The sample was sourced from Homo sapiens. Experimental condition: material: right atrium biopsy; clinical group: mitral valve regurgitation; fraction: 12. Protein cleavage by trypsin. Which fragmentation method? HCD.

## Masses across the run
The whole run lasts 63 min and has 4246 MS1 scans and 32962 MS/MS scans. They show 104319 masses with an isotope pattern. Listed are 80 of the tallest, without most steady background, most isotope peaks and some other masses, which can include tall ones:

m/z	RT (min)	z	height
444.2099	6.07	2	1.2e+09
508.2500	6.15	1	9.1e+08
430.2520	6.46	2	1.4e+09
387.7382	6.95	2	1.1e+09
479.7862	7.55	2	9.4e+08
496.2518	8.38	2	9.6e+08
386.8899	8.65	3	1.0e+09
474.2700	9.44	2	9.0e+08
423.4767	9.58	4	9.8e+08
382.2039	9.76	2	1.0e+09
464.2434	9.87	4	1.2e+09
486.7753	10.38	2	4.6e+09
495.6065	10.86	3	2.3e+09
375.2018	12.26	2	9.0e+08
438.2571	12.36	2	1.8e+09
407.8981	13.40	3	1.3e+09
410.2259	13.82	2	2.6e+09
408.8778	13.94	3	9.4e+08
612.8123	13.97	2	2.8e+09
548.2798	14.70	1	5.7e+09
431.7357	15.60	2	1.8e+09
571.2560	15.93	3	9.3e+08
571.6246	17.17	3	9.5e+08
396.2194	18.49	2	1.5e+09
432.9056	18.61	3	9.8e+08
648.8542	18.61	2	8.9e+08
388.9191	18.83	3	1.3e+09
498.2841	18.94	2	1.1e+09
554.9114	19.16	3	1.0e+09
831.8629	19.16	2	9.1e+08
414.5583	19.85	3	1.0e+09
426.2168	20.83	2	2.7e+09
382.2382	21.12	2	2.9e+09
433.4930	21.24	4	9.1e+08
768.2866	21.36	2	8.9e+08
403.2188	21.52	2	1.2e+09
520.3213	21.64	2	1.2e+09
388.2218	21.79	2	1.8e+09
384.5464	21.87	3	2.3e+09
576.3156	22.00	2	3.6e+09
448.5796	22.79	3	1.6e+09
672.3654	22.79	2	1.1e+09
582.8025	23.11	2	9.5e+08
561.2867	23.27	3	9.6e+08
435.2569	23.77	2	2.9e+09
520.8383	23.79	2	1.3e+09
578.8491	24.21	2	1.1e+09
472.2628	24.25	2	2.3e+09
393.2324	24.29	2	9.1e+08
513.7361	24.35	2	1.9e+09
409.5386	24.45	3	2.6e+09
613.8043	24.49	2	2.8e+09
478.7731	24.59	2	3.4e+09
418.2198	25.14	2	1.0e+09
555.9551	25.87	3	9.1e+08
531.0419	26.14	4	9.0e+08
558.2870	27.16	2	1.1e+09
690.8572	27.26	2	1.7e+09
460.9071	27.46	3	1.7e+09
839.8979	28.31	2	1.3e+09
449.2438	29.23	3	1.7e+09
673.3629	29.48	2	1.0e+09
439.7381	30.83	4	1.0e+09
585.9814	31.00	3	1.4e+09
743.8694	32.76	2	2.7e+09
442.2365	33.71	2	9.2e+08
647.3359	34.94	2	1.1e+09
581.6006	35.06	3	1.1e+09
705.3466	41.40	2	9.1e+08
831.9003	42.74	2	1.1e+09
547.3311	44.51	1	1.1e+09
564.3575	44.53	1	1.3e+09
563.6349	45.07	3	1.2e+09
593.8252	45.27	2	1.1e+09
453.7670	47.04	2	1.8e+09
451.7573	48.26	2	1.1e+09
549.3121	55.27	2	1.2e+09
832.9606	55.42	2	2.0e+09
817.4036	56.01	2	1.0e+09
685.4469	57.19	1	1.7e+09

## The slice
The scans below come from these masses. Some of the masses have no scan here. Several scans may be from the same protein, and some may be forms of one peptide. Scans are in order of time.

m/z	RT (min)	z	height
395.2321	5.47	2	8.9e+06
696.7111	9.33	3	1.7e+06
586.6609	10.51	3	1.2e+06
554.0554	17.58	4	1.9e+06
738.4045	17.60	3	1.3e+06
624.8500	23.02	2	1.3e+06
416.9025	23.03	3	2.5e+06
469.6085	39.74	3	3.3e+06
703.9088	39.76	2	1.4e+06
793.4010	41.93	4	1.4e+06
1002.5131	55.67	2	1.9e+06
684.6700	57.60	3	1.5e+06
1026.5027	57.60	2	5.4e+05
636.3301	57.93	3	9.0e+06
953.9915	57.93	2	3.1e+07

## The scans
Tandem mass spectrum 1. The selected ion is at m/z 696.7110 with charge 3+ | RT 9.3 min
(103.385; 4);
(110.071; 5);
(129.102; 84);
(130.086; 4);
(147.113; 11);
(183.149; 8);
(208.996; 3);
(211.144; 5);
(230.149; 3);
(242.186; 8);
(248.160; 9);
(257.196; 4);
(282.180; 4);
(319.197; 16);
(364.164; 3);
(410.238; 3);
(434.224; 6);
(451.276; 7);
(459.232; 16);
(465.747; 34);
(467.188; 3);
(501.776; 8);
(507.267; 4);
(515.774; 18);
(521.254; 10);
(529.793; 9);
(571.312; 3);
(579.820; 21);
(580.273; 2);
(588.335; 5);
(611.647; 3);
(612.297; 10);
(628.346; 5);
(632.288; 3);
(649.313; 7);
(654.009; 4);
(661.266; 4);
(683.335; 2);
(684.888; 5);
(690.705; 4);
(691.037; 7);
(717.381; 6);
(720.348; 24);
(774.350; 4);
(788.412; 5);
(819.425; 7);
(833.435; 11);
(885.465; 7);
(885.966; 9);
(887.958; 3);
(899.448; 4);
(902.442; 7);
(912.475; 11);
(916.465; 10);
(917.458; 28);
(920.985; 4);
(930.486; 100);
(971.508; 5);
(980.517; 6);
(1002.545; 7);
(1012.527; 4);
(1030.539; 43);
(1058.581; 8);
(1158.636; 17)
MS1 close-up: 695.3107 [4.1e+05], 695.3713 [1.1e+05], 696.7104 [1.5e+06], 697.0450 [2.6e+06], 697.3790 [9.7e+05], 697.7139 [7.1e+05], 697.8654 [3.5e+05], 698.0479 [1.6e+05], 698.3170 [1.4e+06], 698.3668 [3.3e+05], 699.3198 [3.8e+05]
Best hit: no peptide assigned

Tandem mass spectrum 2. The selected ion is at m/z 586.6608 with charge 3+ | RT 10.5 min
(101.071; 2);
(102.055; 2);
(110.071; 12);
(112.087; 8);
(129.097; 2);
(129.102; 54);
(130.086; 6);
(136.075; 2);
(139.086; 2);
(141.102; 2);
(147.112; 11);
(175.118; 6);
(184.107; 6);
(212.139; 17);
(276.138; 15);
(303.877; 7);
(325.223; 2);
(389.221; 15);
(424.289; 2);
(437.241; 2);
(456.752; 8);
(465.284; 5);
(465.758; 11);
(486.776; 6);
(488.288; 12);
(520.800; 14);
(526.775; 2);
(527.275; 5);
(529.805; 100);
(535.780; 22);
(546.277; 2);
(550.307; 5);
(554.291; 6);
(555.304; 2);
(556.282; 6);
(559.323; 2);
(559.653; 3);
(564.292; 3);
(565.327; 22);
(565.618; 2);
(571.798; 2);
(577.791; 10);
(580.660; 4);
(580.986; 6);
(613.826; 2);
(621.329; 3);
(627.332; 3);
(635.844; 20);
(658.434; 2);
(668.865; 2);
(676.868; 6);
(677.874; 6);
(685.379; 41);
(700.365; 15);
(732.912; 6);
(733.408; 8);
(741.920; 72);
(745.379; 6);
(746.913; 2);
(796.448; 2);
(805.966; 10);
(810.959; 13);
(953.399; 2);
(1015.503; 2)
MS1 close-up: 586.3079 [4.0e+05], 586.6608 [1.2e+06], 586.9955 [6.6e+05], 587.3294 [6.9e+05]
Best hit: unidentified

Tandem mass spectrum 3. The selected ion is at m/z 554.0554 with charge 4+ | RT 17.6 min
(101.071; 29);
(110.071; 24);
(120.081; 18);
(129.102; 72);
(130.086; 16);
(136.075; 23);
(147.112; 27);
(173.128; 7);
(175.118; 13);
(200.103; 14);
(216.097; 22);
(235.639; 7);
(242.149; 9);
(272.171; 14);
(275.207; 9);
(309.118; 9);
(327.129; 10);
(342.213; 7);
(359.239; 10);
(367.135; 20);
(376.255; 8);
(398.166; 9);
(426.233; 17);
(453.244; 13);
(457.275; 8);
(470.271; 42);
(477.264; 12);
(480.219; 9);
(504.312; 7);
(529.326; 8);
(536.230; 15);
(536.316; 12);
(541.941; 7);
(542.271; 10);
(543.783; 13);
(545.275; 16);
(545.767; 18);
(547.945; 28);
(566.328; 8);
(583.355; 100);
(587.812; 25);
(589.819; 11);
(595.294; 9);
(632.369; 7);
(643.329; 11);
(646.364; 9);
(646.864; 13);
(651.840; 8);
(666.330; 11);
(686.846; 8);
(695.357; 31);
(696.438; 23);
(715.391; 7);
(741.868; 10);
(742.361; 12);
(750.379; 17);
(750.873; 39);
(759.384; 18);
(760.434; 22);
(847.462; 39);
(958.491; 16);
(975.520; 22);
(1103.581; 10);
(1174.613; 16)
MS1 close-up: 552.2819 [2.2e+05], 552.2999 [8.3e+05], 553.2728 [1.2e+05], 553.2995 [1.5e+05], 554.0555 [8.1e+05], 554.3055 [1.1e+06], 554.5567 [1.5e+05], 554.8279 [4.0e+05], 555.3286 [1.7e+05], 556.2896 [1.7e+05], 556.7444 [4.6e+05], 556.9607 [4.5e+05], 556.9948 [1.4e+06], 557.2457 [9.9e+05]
Best hit: KAAAQLLQSQAQQSGAQQTKK
Reliability: very high, 99%
Peaks accounted for:
(101.071; 29) = imm. Q;
(110.071; 24) = unassigned;
(120.081; 18) = unassigned;
(129.102; 72) = y1-H2O;
(130.086; 16) = y1-NH3;
(136.075; 23) = unassigned;
(147.112; 27) = y1;
(173.128; 7) = unassigned;
(175.118; 13) = unassigned;
(200.103; 14) = int(AQ);
(216.097; 22) = int(QS);
(235.639; 7) = b5 2+;
(242.149; 9) = int(QL);
(272.171; 14) = unassigned;
(275.207; 9) = y2;
(309.118; 9) = unassigned;
(327.129; 10) = unassigned;
(342.213; 7) = b4;
(359.239; 10) = unassigned;
(367.135; 20) = unassigned;
(376.255; 8) = y3;
(398.166; 9) = unassigned;
(426.233; 17) = unassigned;
(453.244; 13) = b5-NH3;
(457.275; 8) = unassigned;
(470.271; 42) = b5;
(477.264; 12) = unassigned;
(480.219; 9) = unassigned;
(504.312; 7) = y4;
(529.326; 8) = unassigned;
(536.230; 15) = unassigned;
(536.316; 12) = unassigned;
(541.941; 7) = unassigned;
(542.271; 10) = unassigned;
(543.783; 13) = y10-NH3 2+;
(545.275; 16) = unassigned;
(545.767; 18) = unassigned;
(547.945; 28) = unassigned;
(566.328; 8) = b6-NH3;
(583.355; 100) = b6;
(587.812; 25) = y11 2+;
(589.819; 11) = unassigned;
(595.294; 9) = unassigned;
(632.369; 7) = y5;
(643.329; 11) = y12-NH3 2+;
(646.364; 9) = unassigned;
(646.864; 13) = unassigned;
(651.840; 8) = y12 2+;
(666.330; 11) = unassigned;
(686.846; 8) = y13-NH3 2+;
(695.357; 31) = y13 2+;
(696.438; 23) = b7;
(715.391; 7) = unassigned;
(741.868; 10) = unassigned;
(742.361; 12) = unassigned;
(750.379; 17) = y14-H2O 2+;
(750.873; 39) = y14-NH3 2+;
(759.384; 18) = y14 2+;
(760.434; 22) = y7;
(847.462; 39) = y8;
(958.491; 16) = y9-NH3;
(975.520; 22) = y9;
(1103.581; 10) = y10;
(1174.613; 16) = y11

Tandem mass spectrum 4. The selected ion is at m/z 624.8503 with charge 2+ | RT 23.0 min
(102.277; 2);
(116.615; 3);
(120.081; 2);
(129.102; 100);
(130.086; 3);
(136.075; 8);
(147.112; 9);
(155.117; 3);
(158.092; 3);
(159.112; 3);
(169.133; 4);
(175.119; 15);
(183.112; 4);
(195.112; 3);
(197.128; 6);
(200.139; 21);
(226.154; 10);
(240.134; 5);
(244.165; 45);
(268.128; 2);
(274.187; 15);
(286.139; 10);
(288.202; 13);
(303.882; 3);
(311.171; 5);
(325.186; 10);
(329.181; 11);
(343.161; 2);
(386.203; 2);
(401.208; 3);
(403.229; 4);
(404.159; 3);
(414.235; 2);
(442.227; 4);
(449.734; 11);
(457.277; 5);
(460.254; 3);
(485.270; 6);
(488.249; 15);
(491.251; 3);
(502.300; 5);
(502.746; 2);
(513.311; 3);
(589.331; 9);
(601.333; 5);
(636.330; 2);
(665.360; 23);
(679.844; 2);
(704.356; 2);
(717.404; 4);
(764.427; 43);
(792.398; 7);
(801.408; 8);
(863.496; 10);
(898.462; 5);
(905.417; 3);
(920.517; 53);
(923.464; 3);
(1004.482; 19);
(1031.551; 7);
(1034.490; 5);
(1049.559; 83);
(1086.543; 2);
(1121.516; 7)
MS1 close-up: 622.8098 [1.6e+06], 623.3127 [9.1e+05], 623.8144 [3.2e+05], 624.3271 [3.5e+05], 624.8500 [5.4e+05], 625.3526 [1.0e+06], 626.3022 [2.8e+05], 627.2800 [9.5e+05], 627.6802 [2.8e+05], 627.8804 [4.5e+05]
Best hit: AKEGVVYVEVR
Reliability: very high, 99%
Peaks accounted for:
(102.277; 2) = unassigned;
(116.615; 3) = unassigned;
(120.081; 2) = unassigned;
(129.102; 100) = unassigned;
(130.086; 3) = unassigned;
(136.075; 8) = imm. Y;
(147.112; 9) = unassigned;
(155.117; 3) = unassigned;
(158.092; 3) = y1-NH3;
(159.112; 3) = unassigned;
(169.133; 4) = unassigned;
(175.119; 15) = y1;
(183.112; 4) = b2-NH3;
(195.112; 3) = unassigned;
(197.128; 6) = unassigned;
(200.139; 21) = b2;
(226.154; 10) = unassigned;
(240.134; 5) = unassigned;
(244.165; 45) = unassigned;
(268.128; 2) = int(EGV-H2O);
(274.187; 15) = y2;
(286.139; 10) = int(EGV);
(288.202; 13) = unassigned;
(303.882; 3) = unassigned;
(311.171; 5) = b3-H2O;
(325.186; 10) = unassigned;
(329.181; 11) = b3;
(343.161; 2) = unassigned;
(386.203; 2) = b4;
(401.208; 3) = unassigned;
(403.229; 4) = y3;
(404.159; 3) = unassigned;
(414.235; 2) = int(KEGV);
(442.227; 4) = unassigned;
(449.734; 11) = unassigned;
(457.277; 5) = a5;
(460.254; 3) = unassigned;
(485.270; 6) = b5;
(488.249; 15) = unassigned;
(491.251; 3) = int(VYVE);
(502.300; 5) = y4;
(502.746; 2) = unassigned;
(513.311; 3) = unassigned;
(589.331; 9) = y10 2+;
(601.333; 5) = unassigned;
(636.330; 2) = unassigned;
(665.360; 23) = y5;
(679.844; 2) = unassigned;
(704.356; 2) = unassigned;
(717.404; 4) = unassigned;
(764.427; 43) = y6;
(792.398; 7) = unassigned;
(801.408; 8) = unassigned;
(863.496; 10) = y7;
(898.462; 5) = unassigned;
(905.417; 3) = unassigned;
(920.517; 53) = y8;
(923.464; 3) = unassigned;
(1004.482; 19) = unassigned;
(1031.551; 7) = y9-H2O;
(1034.490; 5) = unassigned;
(1049.559; 83) = y9;
(1086.543; 2) = unassigned;
(1121.516; 7) = unassigned

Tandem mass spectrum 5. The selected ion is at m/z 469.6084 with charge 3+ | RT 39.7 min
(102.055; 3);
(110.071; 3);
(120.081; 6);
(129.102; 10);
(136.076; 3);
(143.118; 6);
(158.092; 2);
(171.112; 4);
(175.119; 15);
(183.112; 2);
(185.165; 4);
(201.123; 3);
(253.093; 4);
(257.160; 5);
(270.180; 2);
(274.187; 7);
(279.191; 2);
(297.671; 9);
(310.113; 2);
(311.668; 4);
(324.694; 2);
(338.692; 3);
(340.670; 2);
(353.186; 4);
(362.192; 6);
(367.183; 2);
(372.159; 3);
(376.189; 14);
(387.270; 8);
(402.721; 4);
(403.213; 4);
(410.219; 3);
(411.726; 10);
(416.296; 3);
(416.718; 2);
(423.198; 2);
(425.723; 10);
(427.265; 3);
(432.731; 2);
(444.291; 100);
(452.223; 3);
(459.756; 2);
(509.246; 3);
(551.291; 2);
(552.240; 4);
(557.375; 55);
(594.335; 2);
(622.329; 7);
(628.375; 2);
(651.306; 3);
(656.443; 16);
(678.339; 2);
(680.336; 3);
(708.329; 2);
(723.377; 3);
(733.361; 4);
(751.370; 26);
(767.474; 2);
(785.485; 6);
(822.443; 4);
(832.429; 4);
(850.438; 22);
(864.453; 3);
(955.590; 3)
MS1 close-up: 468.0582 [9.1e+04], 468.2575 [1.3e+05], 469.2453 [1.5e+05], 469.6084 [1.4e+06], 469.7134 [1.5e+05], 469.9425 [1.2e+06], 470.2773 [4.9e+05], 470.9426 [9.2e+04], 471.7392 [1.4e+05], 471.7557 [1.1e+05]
Best hit: AKDHGLEVLGLVR
Reliability: very high, 98%
Peaks accounted for:
(102.055; 3) = imm. E;
(110.071; 3) = imm. H;
(120.081; 6) = unassigned;
(129.102; 10) = unassigned;
(136.076; 3) = unassigned;
(143.118; 6) = int(GL-CO);
(158.092; 2) = y1-NH3;
(171.112; 4) = int(GL);
(175.119; 15) = y1;
(183.112; 2) = b2-NH3;
(185.165; 4) = unassigned;
(201.123; 3) = unassigned;
(253.093; 4) = int(DH);
(257.160; 5) = y2-NH3;
(270.180; 2) = int(VLG);
(274.187; 7) = y2;
(279.191; 2) = y5 2+;
(297.671; 9) = unassigned;
(310.113; 2) = int(DHG);
(311.668; 4) = b6 2+;
(324.694; 2) = unassigned;
(338.692; 3) = unassigned;
(340.670; 2) = unassigned;
(353.186; 4) = unassigned;
(362.192; 6) = unassigned;
(367.183; 2) = b7-H2O 2+;
(372.159; 3) = unassigned;
(376.189; 14) = b7 2+;
(387.270; 8) = y3;
(402.721; 4) = unassigned;
(403.213; 4) = unassigned;
(410.219; 3) = unassigned;
(411.726; 10) = unassigned;
(416.296; 3) = unassigned;
(416.718; 2) = b8-H2O 2+;
(423.198; 2) = int(DHGL);
(425.723; 10) = b8 2+;
(427.265; 3) = y4-NH3;
(432.731; 2) = unassigned;
(444.291; 100) = y4;
(452.223; 3) = b4;
(459.756; 2) = unassigned;
(509.246; 3) = b5;
(551.291; 2) = unassigned;
(552.240; 4) = unassigned;
(557.375; 55) = y5;
(594.335; 2) = a6;
(622.329; 7) = b6;
(628.375; 2) = unassigned;
(651.306; 3) = unassigned;
(656.443; 16) = y6;
(678.339; 2) = unassigned;
(680.336; 3) = unassigned;
(708.329; 2) = unassigned;
(723.377; 3) = a7;
(733.361; 4) = b7-H2O;
(751.370; 26) = b7;
(767.474; 2) = y7-H2O;
(785.485; 6) = y7;
(822.443; 4) = a8;
(832.429; 4) = b8-H2O;
(850.438; 22) = b8;
(864.453; 3) = unassigned;
(955.590; 3) = y9

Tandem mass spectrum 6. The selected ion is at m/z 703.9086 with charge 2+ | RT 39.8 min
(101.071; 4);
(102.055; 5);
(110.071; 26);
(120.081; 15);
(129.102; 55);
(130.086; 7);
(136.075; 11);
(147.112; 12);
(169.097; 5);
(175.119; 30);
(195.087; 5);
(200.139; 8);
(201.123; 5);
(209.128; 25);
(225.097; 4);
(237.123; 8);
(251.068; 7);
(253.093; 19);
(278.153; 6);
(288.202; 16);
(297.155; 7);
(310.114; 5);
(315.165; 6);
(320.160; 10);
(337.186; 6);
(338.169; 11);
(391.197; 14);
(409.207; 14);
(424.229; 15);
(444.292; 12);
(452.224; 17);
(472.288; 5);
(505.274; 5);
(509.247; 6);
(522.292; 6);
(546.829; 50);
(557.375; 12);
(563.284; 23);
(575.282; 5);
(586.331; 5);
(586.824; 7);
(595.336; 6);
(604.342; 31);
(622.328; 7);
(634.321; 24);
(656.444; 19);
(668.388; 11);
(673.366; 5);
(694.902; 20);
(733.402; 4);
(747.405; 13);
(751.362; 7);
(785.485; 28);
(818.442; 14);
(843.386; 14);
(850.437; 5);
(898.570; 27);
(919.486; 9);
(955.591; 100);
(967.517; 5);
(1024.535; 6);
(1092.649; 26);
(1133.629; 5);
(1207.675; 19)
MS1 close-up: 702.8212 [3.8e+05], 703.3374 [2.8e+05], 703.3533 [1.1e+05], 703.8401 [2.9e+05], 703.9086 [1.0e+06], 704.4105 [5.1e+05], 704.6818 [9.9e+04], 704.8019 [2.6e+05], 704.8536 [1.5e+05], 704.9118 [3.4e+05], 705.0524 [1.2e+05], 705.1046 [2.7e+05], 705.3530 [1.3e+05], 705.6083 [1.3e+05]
The same neutral mass as scan 5, at another charge and at about the same time. The peaks in common include that scan's b6, b8, y1, y4, y5, y6, y7 and y9.
Best hit: AKDHGLEVLGLVR
Reliability: very high, 99%
Peaks accounted for:
(101.071; 4) = unassigned;
(102.055; 5) = imm. E;
(110.071; 26) = imm. H;
(120.081; 15) = unassigned;
(129.102; 55) = unassigned;
(130.086; 7) = unassigned;
(136.075; 11) = unassigned;
(147.112; 12) = unassigned;
(169.097; 5) = unassigned;
(175.119; 30) = y1;
(195.087; 5) = int(HG);
(200.139; 8) = b2;
(201.123; 5) = unassigned;
(209.128; 25) = unassigned;
(225.097; 4) = int(DH-CO);
(237.123; 8) = unassigned;
(251.068; 7) = unassigned;
(253.093; 19) = int(DH);
(278.153; 6) = unassigned;
(288.202; 16) = unassigned;
(297.155; 7) = b3-H2O;
(310.114; 5) = int(DHG);
(315.165; 6) = b3;
(320.160; 10) = unassigned;
(337.186; 6) = unassigned;
(338.169; 11) = unassigned;
(391.197; 14) = unassigned;
(409.207; 14) = unassigned;
(424.229; 15) = a4;
(444.292; 12) = y4;
(452.224; 17) = b4;
(472.288; 5) = unassigned;
(505.274; 5) = unassigned;
(509.247; 6) = b5;
(522.292; 6) = unassigned;
(546.829; 50) = y10 2+;
(557.375; 12) = y5;
(563.284; 23) = unassigned;
(575.282; 5) = unassigned;
(586.331; 5) = unassigned;
(586.824; 7) = unassigned;
(595.336; 6) = y11-H2O 2+;
(604.342; 31) = y11 2+;
(622.328; 7) = b6;
(634.321; 24) = unassigned;
(656.444; 19) = y6;
(668.388; 11) = y12 2+;
(673.366; 5) = unassigned;
(694.902; 20) = precursor-H2O 2+;
(733.402; 4) = unassigned;
(747.405; 13) = unassigned;
(751.362; 7) = unassigned;
(785.485; 28) = y7;
(818.442; 14) = unassigned;
(843.386; 14) = unassigned;
(850.437; 5) = b8;
(898.570; 27) = y8;
(919.486; 9) = unassigned;
(955.591; 100) = y9;
(967.517; 5) = unassigned;
(1024.535; 6) = unassigned;
(1092.649; 26) = y10;
(1133.629; 5) = b11;
(1207.675; 19) = y11

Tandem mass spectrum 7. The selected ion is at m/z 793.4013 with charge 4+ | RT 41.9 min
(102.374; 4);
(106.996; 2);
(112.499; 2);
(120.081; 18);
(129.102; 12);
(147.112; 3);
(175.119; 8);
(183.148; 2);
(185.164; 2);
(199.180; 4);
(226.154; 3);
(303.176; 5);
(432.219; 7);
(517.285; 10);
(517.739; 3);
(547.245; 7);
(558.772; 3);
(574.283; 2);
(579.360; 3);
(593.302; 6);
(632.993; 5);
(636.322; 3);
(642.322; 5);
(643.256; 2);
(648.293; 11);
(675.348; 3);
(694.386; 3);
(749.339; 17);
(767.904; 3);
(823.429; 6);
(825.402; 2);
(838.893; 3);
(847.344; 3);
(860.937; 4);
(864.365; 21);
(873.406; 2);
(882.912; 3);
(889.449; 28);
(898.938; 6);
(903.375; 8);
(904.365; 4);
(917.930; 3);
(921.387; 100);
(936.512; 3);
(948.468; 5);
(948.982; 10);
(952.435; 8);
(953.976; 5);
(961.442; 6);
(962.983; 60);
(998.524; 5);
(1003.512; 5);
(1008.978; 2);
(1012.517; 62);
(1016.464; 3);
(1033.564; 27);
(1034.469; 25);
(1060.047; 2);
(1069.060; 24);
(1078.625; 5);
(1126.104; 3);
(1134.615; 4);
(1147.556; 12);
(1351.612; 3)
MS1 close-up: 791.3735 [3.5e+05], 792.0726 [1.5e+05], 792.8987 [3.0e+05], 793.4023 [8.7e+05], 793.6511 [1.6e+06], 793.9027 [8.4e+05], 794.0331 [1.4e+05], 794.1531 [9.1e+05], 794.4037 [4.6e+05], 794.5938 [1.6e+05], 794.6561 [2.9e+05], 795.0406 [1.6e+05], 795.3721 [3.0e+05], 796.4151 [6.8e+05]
Best hit: KPPESKKPSVPETEADGFVLLGDTTDEQR
Reliability: very high, 99%
Peaks accounted for:
(102.374; 4) = unassigned;
(106.996; 2) = unassigned;
(112.499; 2) = unassigned;
(120.081; 18) = imm. F;
(129.102; 12) = unassigned;
(147.112; 3) = unassigned;
(175.119; 8) = y1;
(183.148; 2) = unassigned;
(185.164; 2) = unassigned;
(199.180; 4) = unassigned;
(226.154; 3) = b2;
(303.176; 5) = y2;
(432.219; 7) = y3;
(517.285; 10) = unassigned;
(517.739; 3) = y9 2+;
(547.245; 7) = y4;
(558.772; 3) = unassigned;
(574.283; 2) = y10 2+;
(579.360; 3) = unassigned;
(593.302; 6) = b17 3+;
(632.993; 5) = unassigned;
(636.322; 3) = unassigned;
(642.322; 5) = b18 3+;
(643.256; 2) = int(PETEAD);
(648.293; 11) = y5;
(675.348; 3) = b19 3+;
(694.386; 3) = b13-H2O 2+;
(749.339; 17) = y6;
(767.904; 3) = b14 2+;
(823.429; 6) = unassigned;
(825.402; 2) = unassigned;
(838.893; 3) = unassigned;
(847.344; 3) = y7-NH3;
(860.937; 4) = b16 2+;
(864.365; 21) = y7;
(873.406; 2) = unassigned;
(882.912; 3) = unassigned;
(889.449; 28) = b17 2+;
(898.938; 6) = unassigned;
(903.375; 8) = y8-H2O;
(904.365; 4) = y8-NH3;
(917.930; 3) = unassigned;
(921.387; 100) = y8;
(936.512; 3) = unassigned;
(948.468; 5) = unassigned;
(948.982; 10) = unassigned;
(952.435; 8) = unassigned;
(953.976; 5) = b18-H2O 2+;
(961.442; 6) = unassigned;
(962.983; 60) = b18 2+;
(998.524; 5) = unassigned;
(1003.512; 5) = b19-H2O 2+;
(1008.978; 2) = unassigned;
(1012.517; 62) = b19 2+;
(1016.464; 3) = y9-H2O;
(1033.564; 27) = unassigned;
(1034.469; 25) = y9;
(1060.047; 2) = b20-H2O 2+;
(1069.060; 24) = b20 2+;
(1078.625; 5) = b10;
(1126.104; 3) = unassigned;
(1134.615; 4) = unassigned;
(1147.556; 12) = y10;
(1351.612; 3) = unassigned

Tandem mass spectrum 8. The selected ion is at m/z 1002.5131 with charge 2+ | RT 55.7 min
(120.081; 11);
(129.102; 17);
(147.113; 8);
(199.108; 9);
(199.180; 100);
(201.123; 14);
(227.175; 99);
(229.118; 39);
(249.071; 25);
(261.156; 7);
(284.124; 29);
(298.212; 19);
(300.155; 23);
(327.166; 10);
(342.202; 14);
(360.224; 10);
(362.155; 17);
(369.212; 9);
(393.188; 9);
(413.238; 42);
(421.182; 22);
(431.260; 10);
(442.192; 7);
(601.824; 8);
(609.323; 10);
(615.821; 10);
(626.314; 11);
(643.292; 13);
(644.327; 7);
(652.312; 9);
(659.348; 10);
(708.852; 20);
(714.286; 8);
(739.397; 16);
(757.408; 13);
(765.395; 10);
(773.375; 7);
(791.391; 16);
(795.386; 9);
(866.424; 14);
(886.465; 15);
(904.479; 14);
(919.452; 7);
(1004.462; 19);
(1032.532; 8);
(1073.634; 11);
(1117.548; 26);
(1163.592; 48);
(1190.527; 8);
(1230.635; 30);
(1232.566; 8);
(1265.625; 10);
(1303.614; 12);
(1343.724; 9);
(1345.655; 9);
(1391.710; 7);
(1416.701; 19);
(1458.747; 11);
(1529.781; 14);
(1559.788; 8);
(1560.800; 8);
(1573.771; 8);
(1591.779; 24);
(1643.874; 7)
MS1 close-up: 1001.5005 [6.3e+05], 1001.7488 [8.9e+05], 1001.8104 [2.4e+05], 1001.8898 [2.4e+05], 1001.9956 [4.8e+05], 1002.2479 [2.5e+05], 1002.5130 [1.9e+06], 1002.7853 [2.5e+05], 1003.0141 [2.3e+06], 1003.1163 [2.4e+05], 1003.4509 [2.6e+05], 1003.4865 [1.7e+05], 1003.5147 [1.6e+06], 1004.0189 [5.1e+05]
Best hit: LLADPTGAFGKETDLLLDD
Reliability: very high, 99%
Peaks accounted for:
(120.081; 11) = imm. F;
(129.102; 17) = unassigned;
(147.113; 8) = unassigned;
(199.108; 9) = int(PT);
(199.180; 100) = a2;
(201.123; 14) = int(DL-CO);
(227.175; 99) = b2;
(229.118; 39) = int(DL);
(249.071; 25) = y2;
(261.156; 7) = unassigned;
(284.124; 29) = int(ADP);
(298.212; 19) = b3;
(300.155; 23) = int(LAD);
(327.166; 10) = int(PTGA);
(342.202; 14) = int(DLL);
(360.224; 10) = unassigned;
(362.155; 17) = y3;
(369.212; 9) = unassigned;
(393.188; 9) = unassigned;
(413.238; 42) = b4;
(421.182; 22) = unassigned;
(431.260; 10) = unassigned;
(442.192; 7) = unassigned;
(601.824; 8) = unassigned;
(609.323; 10) = unassigned;
(615.821; 10) = unassigned;
(626.314; 11) = unassigned;
(643.292; 13) = unassigned;
(644.327; 7) = unassigned;
(652.312; 9) = unassigned;
(659.348; 10) = unassigned;
(708.852; 20) = b14 2+;
(714.286; 8) = unassigned;
(739.397; 16) = b8;
(757.408; 13) = unassigned;
(765.395; 10) = b15 2+;
(773.375; 7) = unassigned;
(791.391; 16) = unassigned;
(795.386; 9) = unassigned;
(866.424; 14) = unassigned;
(886.465; 15) = b9;
(904.479; 14) = unassigned;
(919.452; 7) = unassigned;
(1004.462; 19) = unassigned;
(1032.532; 8) = unassigned;
(1073.634; 11) = unassigned;
(1117.548; 26) = unassigned;
(1163.592; 48) = unassigned;
(1190.527; 8) = unassigned;
(1230.635; 30) = unassigned;
(1232.566; 8) = unassigned;
(1265.625; 10) = y11;
(1303.614; 12) = unassigned;
(1343.724; 9) = unassigned;
(1345.655; 9) = unassigned;
(1391.710; 7) = unassigned;
(1416.701; 19) = b14;
(1458.747; 11) = unassigned;
(1529.781; 14) = b15;
(1559.788; 8) = unassigned;
(1560.800; 8) = unassigned;
(1573.771; 8) = y15-H2O;
(1591.779; 24) = y15;
(1643.874; 7) = unassigned

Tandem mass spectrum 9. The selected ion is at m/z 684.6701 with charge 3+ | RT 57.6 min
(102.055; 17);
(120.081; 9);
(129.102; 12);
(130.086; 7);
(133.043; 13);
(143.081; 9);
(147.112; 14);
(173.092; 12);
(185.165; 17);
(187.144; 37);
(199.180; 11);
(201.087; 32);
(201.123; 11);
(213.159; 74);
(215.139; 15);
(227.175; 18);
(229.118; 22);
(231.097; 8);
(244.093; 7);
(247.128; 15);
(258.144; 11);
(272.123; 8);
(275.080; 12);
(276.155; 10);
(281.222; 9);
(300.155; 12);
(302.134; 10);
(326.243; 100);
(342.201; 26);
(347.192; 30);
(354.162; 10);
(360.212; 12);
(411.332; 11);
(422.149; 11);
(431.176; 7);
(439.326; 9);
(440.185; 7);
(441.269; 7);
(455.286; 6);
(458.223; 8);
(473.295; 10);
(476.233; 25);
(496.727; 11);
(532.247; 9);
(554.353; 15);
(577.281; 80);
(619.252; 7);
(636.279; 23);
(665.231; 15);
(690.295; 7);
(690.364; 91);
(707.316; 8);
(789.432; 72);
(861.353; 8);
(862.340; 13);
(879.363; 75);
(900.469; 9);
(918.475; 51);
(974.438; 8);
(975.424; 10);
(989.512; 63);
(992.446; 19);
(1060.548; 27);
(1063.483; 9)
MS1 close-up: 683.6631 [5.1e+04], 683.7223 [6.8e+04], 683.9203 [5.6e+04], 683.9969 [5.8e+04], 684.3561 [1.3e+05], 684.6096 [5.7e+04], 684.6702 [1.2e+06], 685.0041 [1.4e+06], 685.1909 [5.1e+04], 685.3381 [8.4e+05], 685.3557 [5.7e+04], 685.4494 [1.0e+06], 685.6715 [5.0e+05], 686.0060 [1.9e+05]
Best hit: TLC(cam)NFAGDLAAEVITEAEK
Reliability: very high, 99%
Peaks accounted for:
(102.055; 17) = imm. E;
(120.081; 9) = imm. F;
(129.102; 12) = y1-H2O;
(130.086; 7) = y1-NH3;
(133.043; 13) = imm. C(cam);
(143.081; 9) = int(AA);
(147.112; 14) = y1;
(173.092; 12) = int(AE-CO);
(185.165; 17) = int(VI-CO);
(187.144; 37) = a2;
(199.180; 11) = unassigned;
(201.087; 32) = int(AE);
(201.123; 11) = int(DL-CO);
(213.159; 74) = int(VI);
(215.139; 15) = b2;
(227.175; 18) = unassigned;
(229.118; 22) = int(DL);
(231.097; 8) = int(TE);
(244.093; 7) = int(AGD);
(247.128; 15) = unassigned;
(258.144; 11) = y2-H2O;
(272.123; 8) = int(AAE);
(275.080; 12) = int(C(cam)N);
(276.155; 10) = y2;
(281.222; 9) = unassigned;
(300.155; 12) = int(DLA);
(302.134; 10) = int(TEA);
(326.243; 100) = unassigned;
(342.201; 26) = int(EVI);
(347.192; 30) = y3;
(354.162; 10) = unassigned;
(360.212; 12) = unassigned;
(411.332; 11) = unassigned;
(422.149; 11) = int(C(cam)NF);
(431.176; 7) = int(TEAE);
(439.326; 9) = unassigned;
(440.185; 7) = unassigned;
(441.269; 7) = unassigned;
(455.286; 6) = unassigned;
(458.223; 8) = y4-H2O;
(473.295; 10) = unassigned;
(476.233; 25) = y4;
(496.727; 11) = unassigned;
(532.247; 9) = unassigned;
(554.353; 15) = unassigned;
(577.281; 80) = y5;
(619.252; 7) = b5-NH3;
(636.279; 23) = b5;
(665.231; 15) = unassigned;
(690.295; 7) = b6-NH3;
(690.364; 91) = y6;
(707.316; 8) = b6;
(789.432; 72) = y7;
(861.353; 8) = b8-H2O;
(862.340; 13) = b8-NH3;
(879.363; 75) = b8;
(900.469; 9) = y8-H2O;
(918.475; 51) = y8;
(974.438; 8) = b9-H2O;
(975.424; 10) = b9-NH3;
(989.512; 63) = y9;
(992.446; 19) = b9;
(1060.548; 27) = y10;
(1063.483; 9) = b10

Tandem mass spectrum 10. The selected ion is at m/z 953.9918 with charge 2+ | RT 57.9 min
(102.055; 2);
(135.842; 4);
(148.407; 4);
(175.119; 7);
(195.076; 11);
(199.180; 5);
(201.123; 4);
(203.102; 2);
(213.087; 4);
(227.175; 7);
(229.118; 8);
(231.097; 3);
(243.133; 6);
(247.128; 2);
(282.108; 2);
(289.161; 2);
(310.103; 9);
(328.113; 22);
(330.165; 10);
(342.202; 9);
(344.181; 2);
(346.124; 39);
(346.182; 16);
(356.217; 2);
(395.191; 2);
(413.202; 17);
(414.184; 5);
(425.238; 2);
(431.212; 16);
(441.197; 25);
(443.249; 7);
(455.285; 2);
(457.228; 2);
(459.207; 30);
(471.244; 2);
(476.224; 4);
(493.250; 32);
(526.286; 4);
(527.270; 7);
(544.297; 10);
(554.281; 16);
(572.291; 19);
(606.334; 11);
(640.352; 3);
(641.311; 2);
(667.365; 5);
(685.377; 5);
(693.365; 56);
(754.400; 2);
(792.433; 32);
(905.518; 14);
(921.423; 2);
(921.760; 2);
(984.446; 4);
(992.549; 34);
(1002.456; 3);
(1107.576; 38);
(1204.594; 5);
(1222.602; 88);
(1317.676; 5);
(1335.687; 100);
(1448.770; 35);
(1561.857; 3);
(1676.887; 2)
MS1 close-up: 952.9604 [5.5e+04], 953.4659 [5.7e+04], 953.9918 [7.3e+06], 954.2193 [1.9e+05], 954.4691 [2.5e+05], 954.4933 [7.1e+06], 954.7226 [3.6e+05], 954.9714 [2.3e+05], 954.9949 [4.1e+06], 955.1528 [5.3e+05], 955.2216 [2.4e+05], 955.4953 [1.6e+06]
Best hit: ETDLLLDDSLVSIFGNR
Reliability: very high, 99%
Peaks accounted for:
(102.055; 2) = a1;
(135.842; 4) = unassigned;
(148.407; 4) = unassigned;
(175.119; 7) = y1;
(195.076; 11) = unassigned;
(199.180; 5) = int(LL-CO);
(201.123; 4) = int(SL);
(203.102; 2) = a2;
(213.087; 4) = b2-H2O;
(227.175; 7) = int(LL);
(229.118; 8) = int(DL);
(231.097; 3) = b2;
(243.133; 6) = unassigned;
(247.128; 2) = unassigned;
(282.108; 2) = unassigned;
(289.161; 2) = y2;
(310.103; 9) = unassigned;
(328.113; 22) = b3-H2O;
(330.165; 10) = int(TDL);
(342.202; 9) = int(DLL);
(344.181; 2) = unassigned;
(346.124; 39) = b3;
(346.182; 16) = y3;
(356.217; 2) = unassigned;
(395.191; 2) = unassigned;
(413.202; 17) = unassigned;
(414.184; 5) = unassigned;
(425.238; 2) = unassigned;
(431.212; 16) = a4;
(441.197; 25) = b4-H2O;
(443.249; 7) = int(TDLL);
(455.285; 2) = int(DLLL);
(457.228; 2) = int(LLDD);
(459.207; 30) = b4;
(471.244; 2) = unassigned;
(476.224; 4) = y4-NH3;
(493.250; 32) = y4;
(526.286; 4) = unassigned;
(527.270; 7) = unassigned;
(544.297; 10) = a5;
(554.281; 16) = b5-H2O;
(572.291; 19) = b5;
(606.334; 11) = y5;
(640.352; 3) = unassigned;
(641.311; 2) = unassigned;
(667.365; 5) = b6-H2O;
(685.377; 5) = b6;
(693.365; 56) = y6;
(754.400; 2) = unassigned;
(792.433; 32) = y7;
(905.518; 14) = y8;
(921.423; 2) = unassigned;
(921.760; 2) = unassigned;
(984.446; 4) = b9-H2O;
(992.549; 34) = y9;
(1002.456; 3) = b9;
(1107.576; 38) = y10;
(1204.594; 5) = y11-H2O;
(1222.602; 88) = y11;
(1317.676; 5) = y12-H2O;
(1335.687; 100) = y12;
(1448.770; 35) = y13;
(1561.857; 3) = y14;
(1676.887; 2) = y15

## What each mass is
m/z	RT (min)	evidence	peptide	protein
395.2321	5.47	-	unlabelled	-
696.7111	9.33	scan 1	unlabelled	-
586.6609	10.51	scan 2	unlabelled	-
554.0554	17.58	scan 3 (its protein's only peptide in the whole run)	KAAAQLLQSQAQQSGAQQTKK	SEPTIN11 (rests on one peptide)
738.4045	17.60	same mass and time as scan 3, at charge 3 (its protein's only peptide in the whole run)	KAAAQLLQSQAQQSGAQQTKK	SEPTIN11 (rests on one peptide)
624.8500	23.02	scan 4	AKEGVVYVEVR	ADA
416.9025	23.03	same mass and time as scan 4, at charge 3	AKEGVVYVEVR	ADA
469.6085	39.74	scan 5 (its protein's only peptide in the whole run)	AKDHGLEVLGLVR	NUDT16 (rests on one peptide)
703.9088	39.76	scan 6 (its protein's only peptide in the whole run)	AKDHGLEVLGLVR	NUDT16 (rests on one peptide)
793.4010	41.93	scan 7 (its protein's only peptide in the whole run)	KPPESKKPSVPETEADGFVLLGDTTDEQR	UMAD1 (rests on one peptide)
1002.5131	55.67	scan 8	LLADPTGAFGKETDLLLDD	PRDX5
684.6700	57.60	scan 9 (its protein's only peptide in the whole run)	TLC(cam)NFAGDLAAEVITEAEK	AKAP11 (rests on one peptide)
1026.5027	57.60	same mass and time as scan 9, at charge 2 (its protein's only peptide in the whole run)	TLC(cam)NFAGDLAAEVITEAEK	AKAP11 (rests on one peptide)
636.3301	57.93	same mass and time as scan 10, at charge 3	ETDLLLDDSLVSIFGNR	PRDX5
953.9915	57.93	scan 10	ETDLLLDDSLVSIFGNR	PRDX5

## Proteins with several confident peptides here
- Scans 8 and 10: 2 peptides of Peroxiredoxin-5, mitochondrial (PRDX5, P30044). These scans cover residues 149-176 of its 214 residues.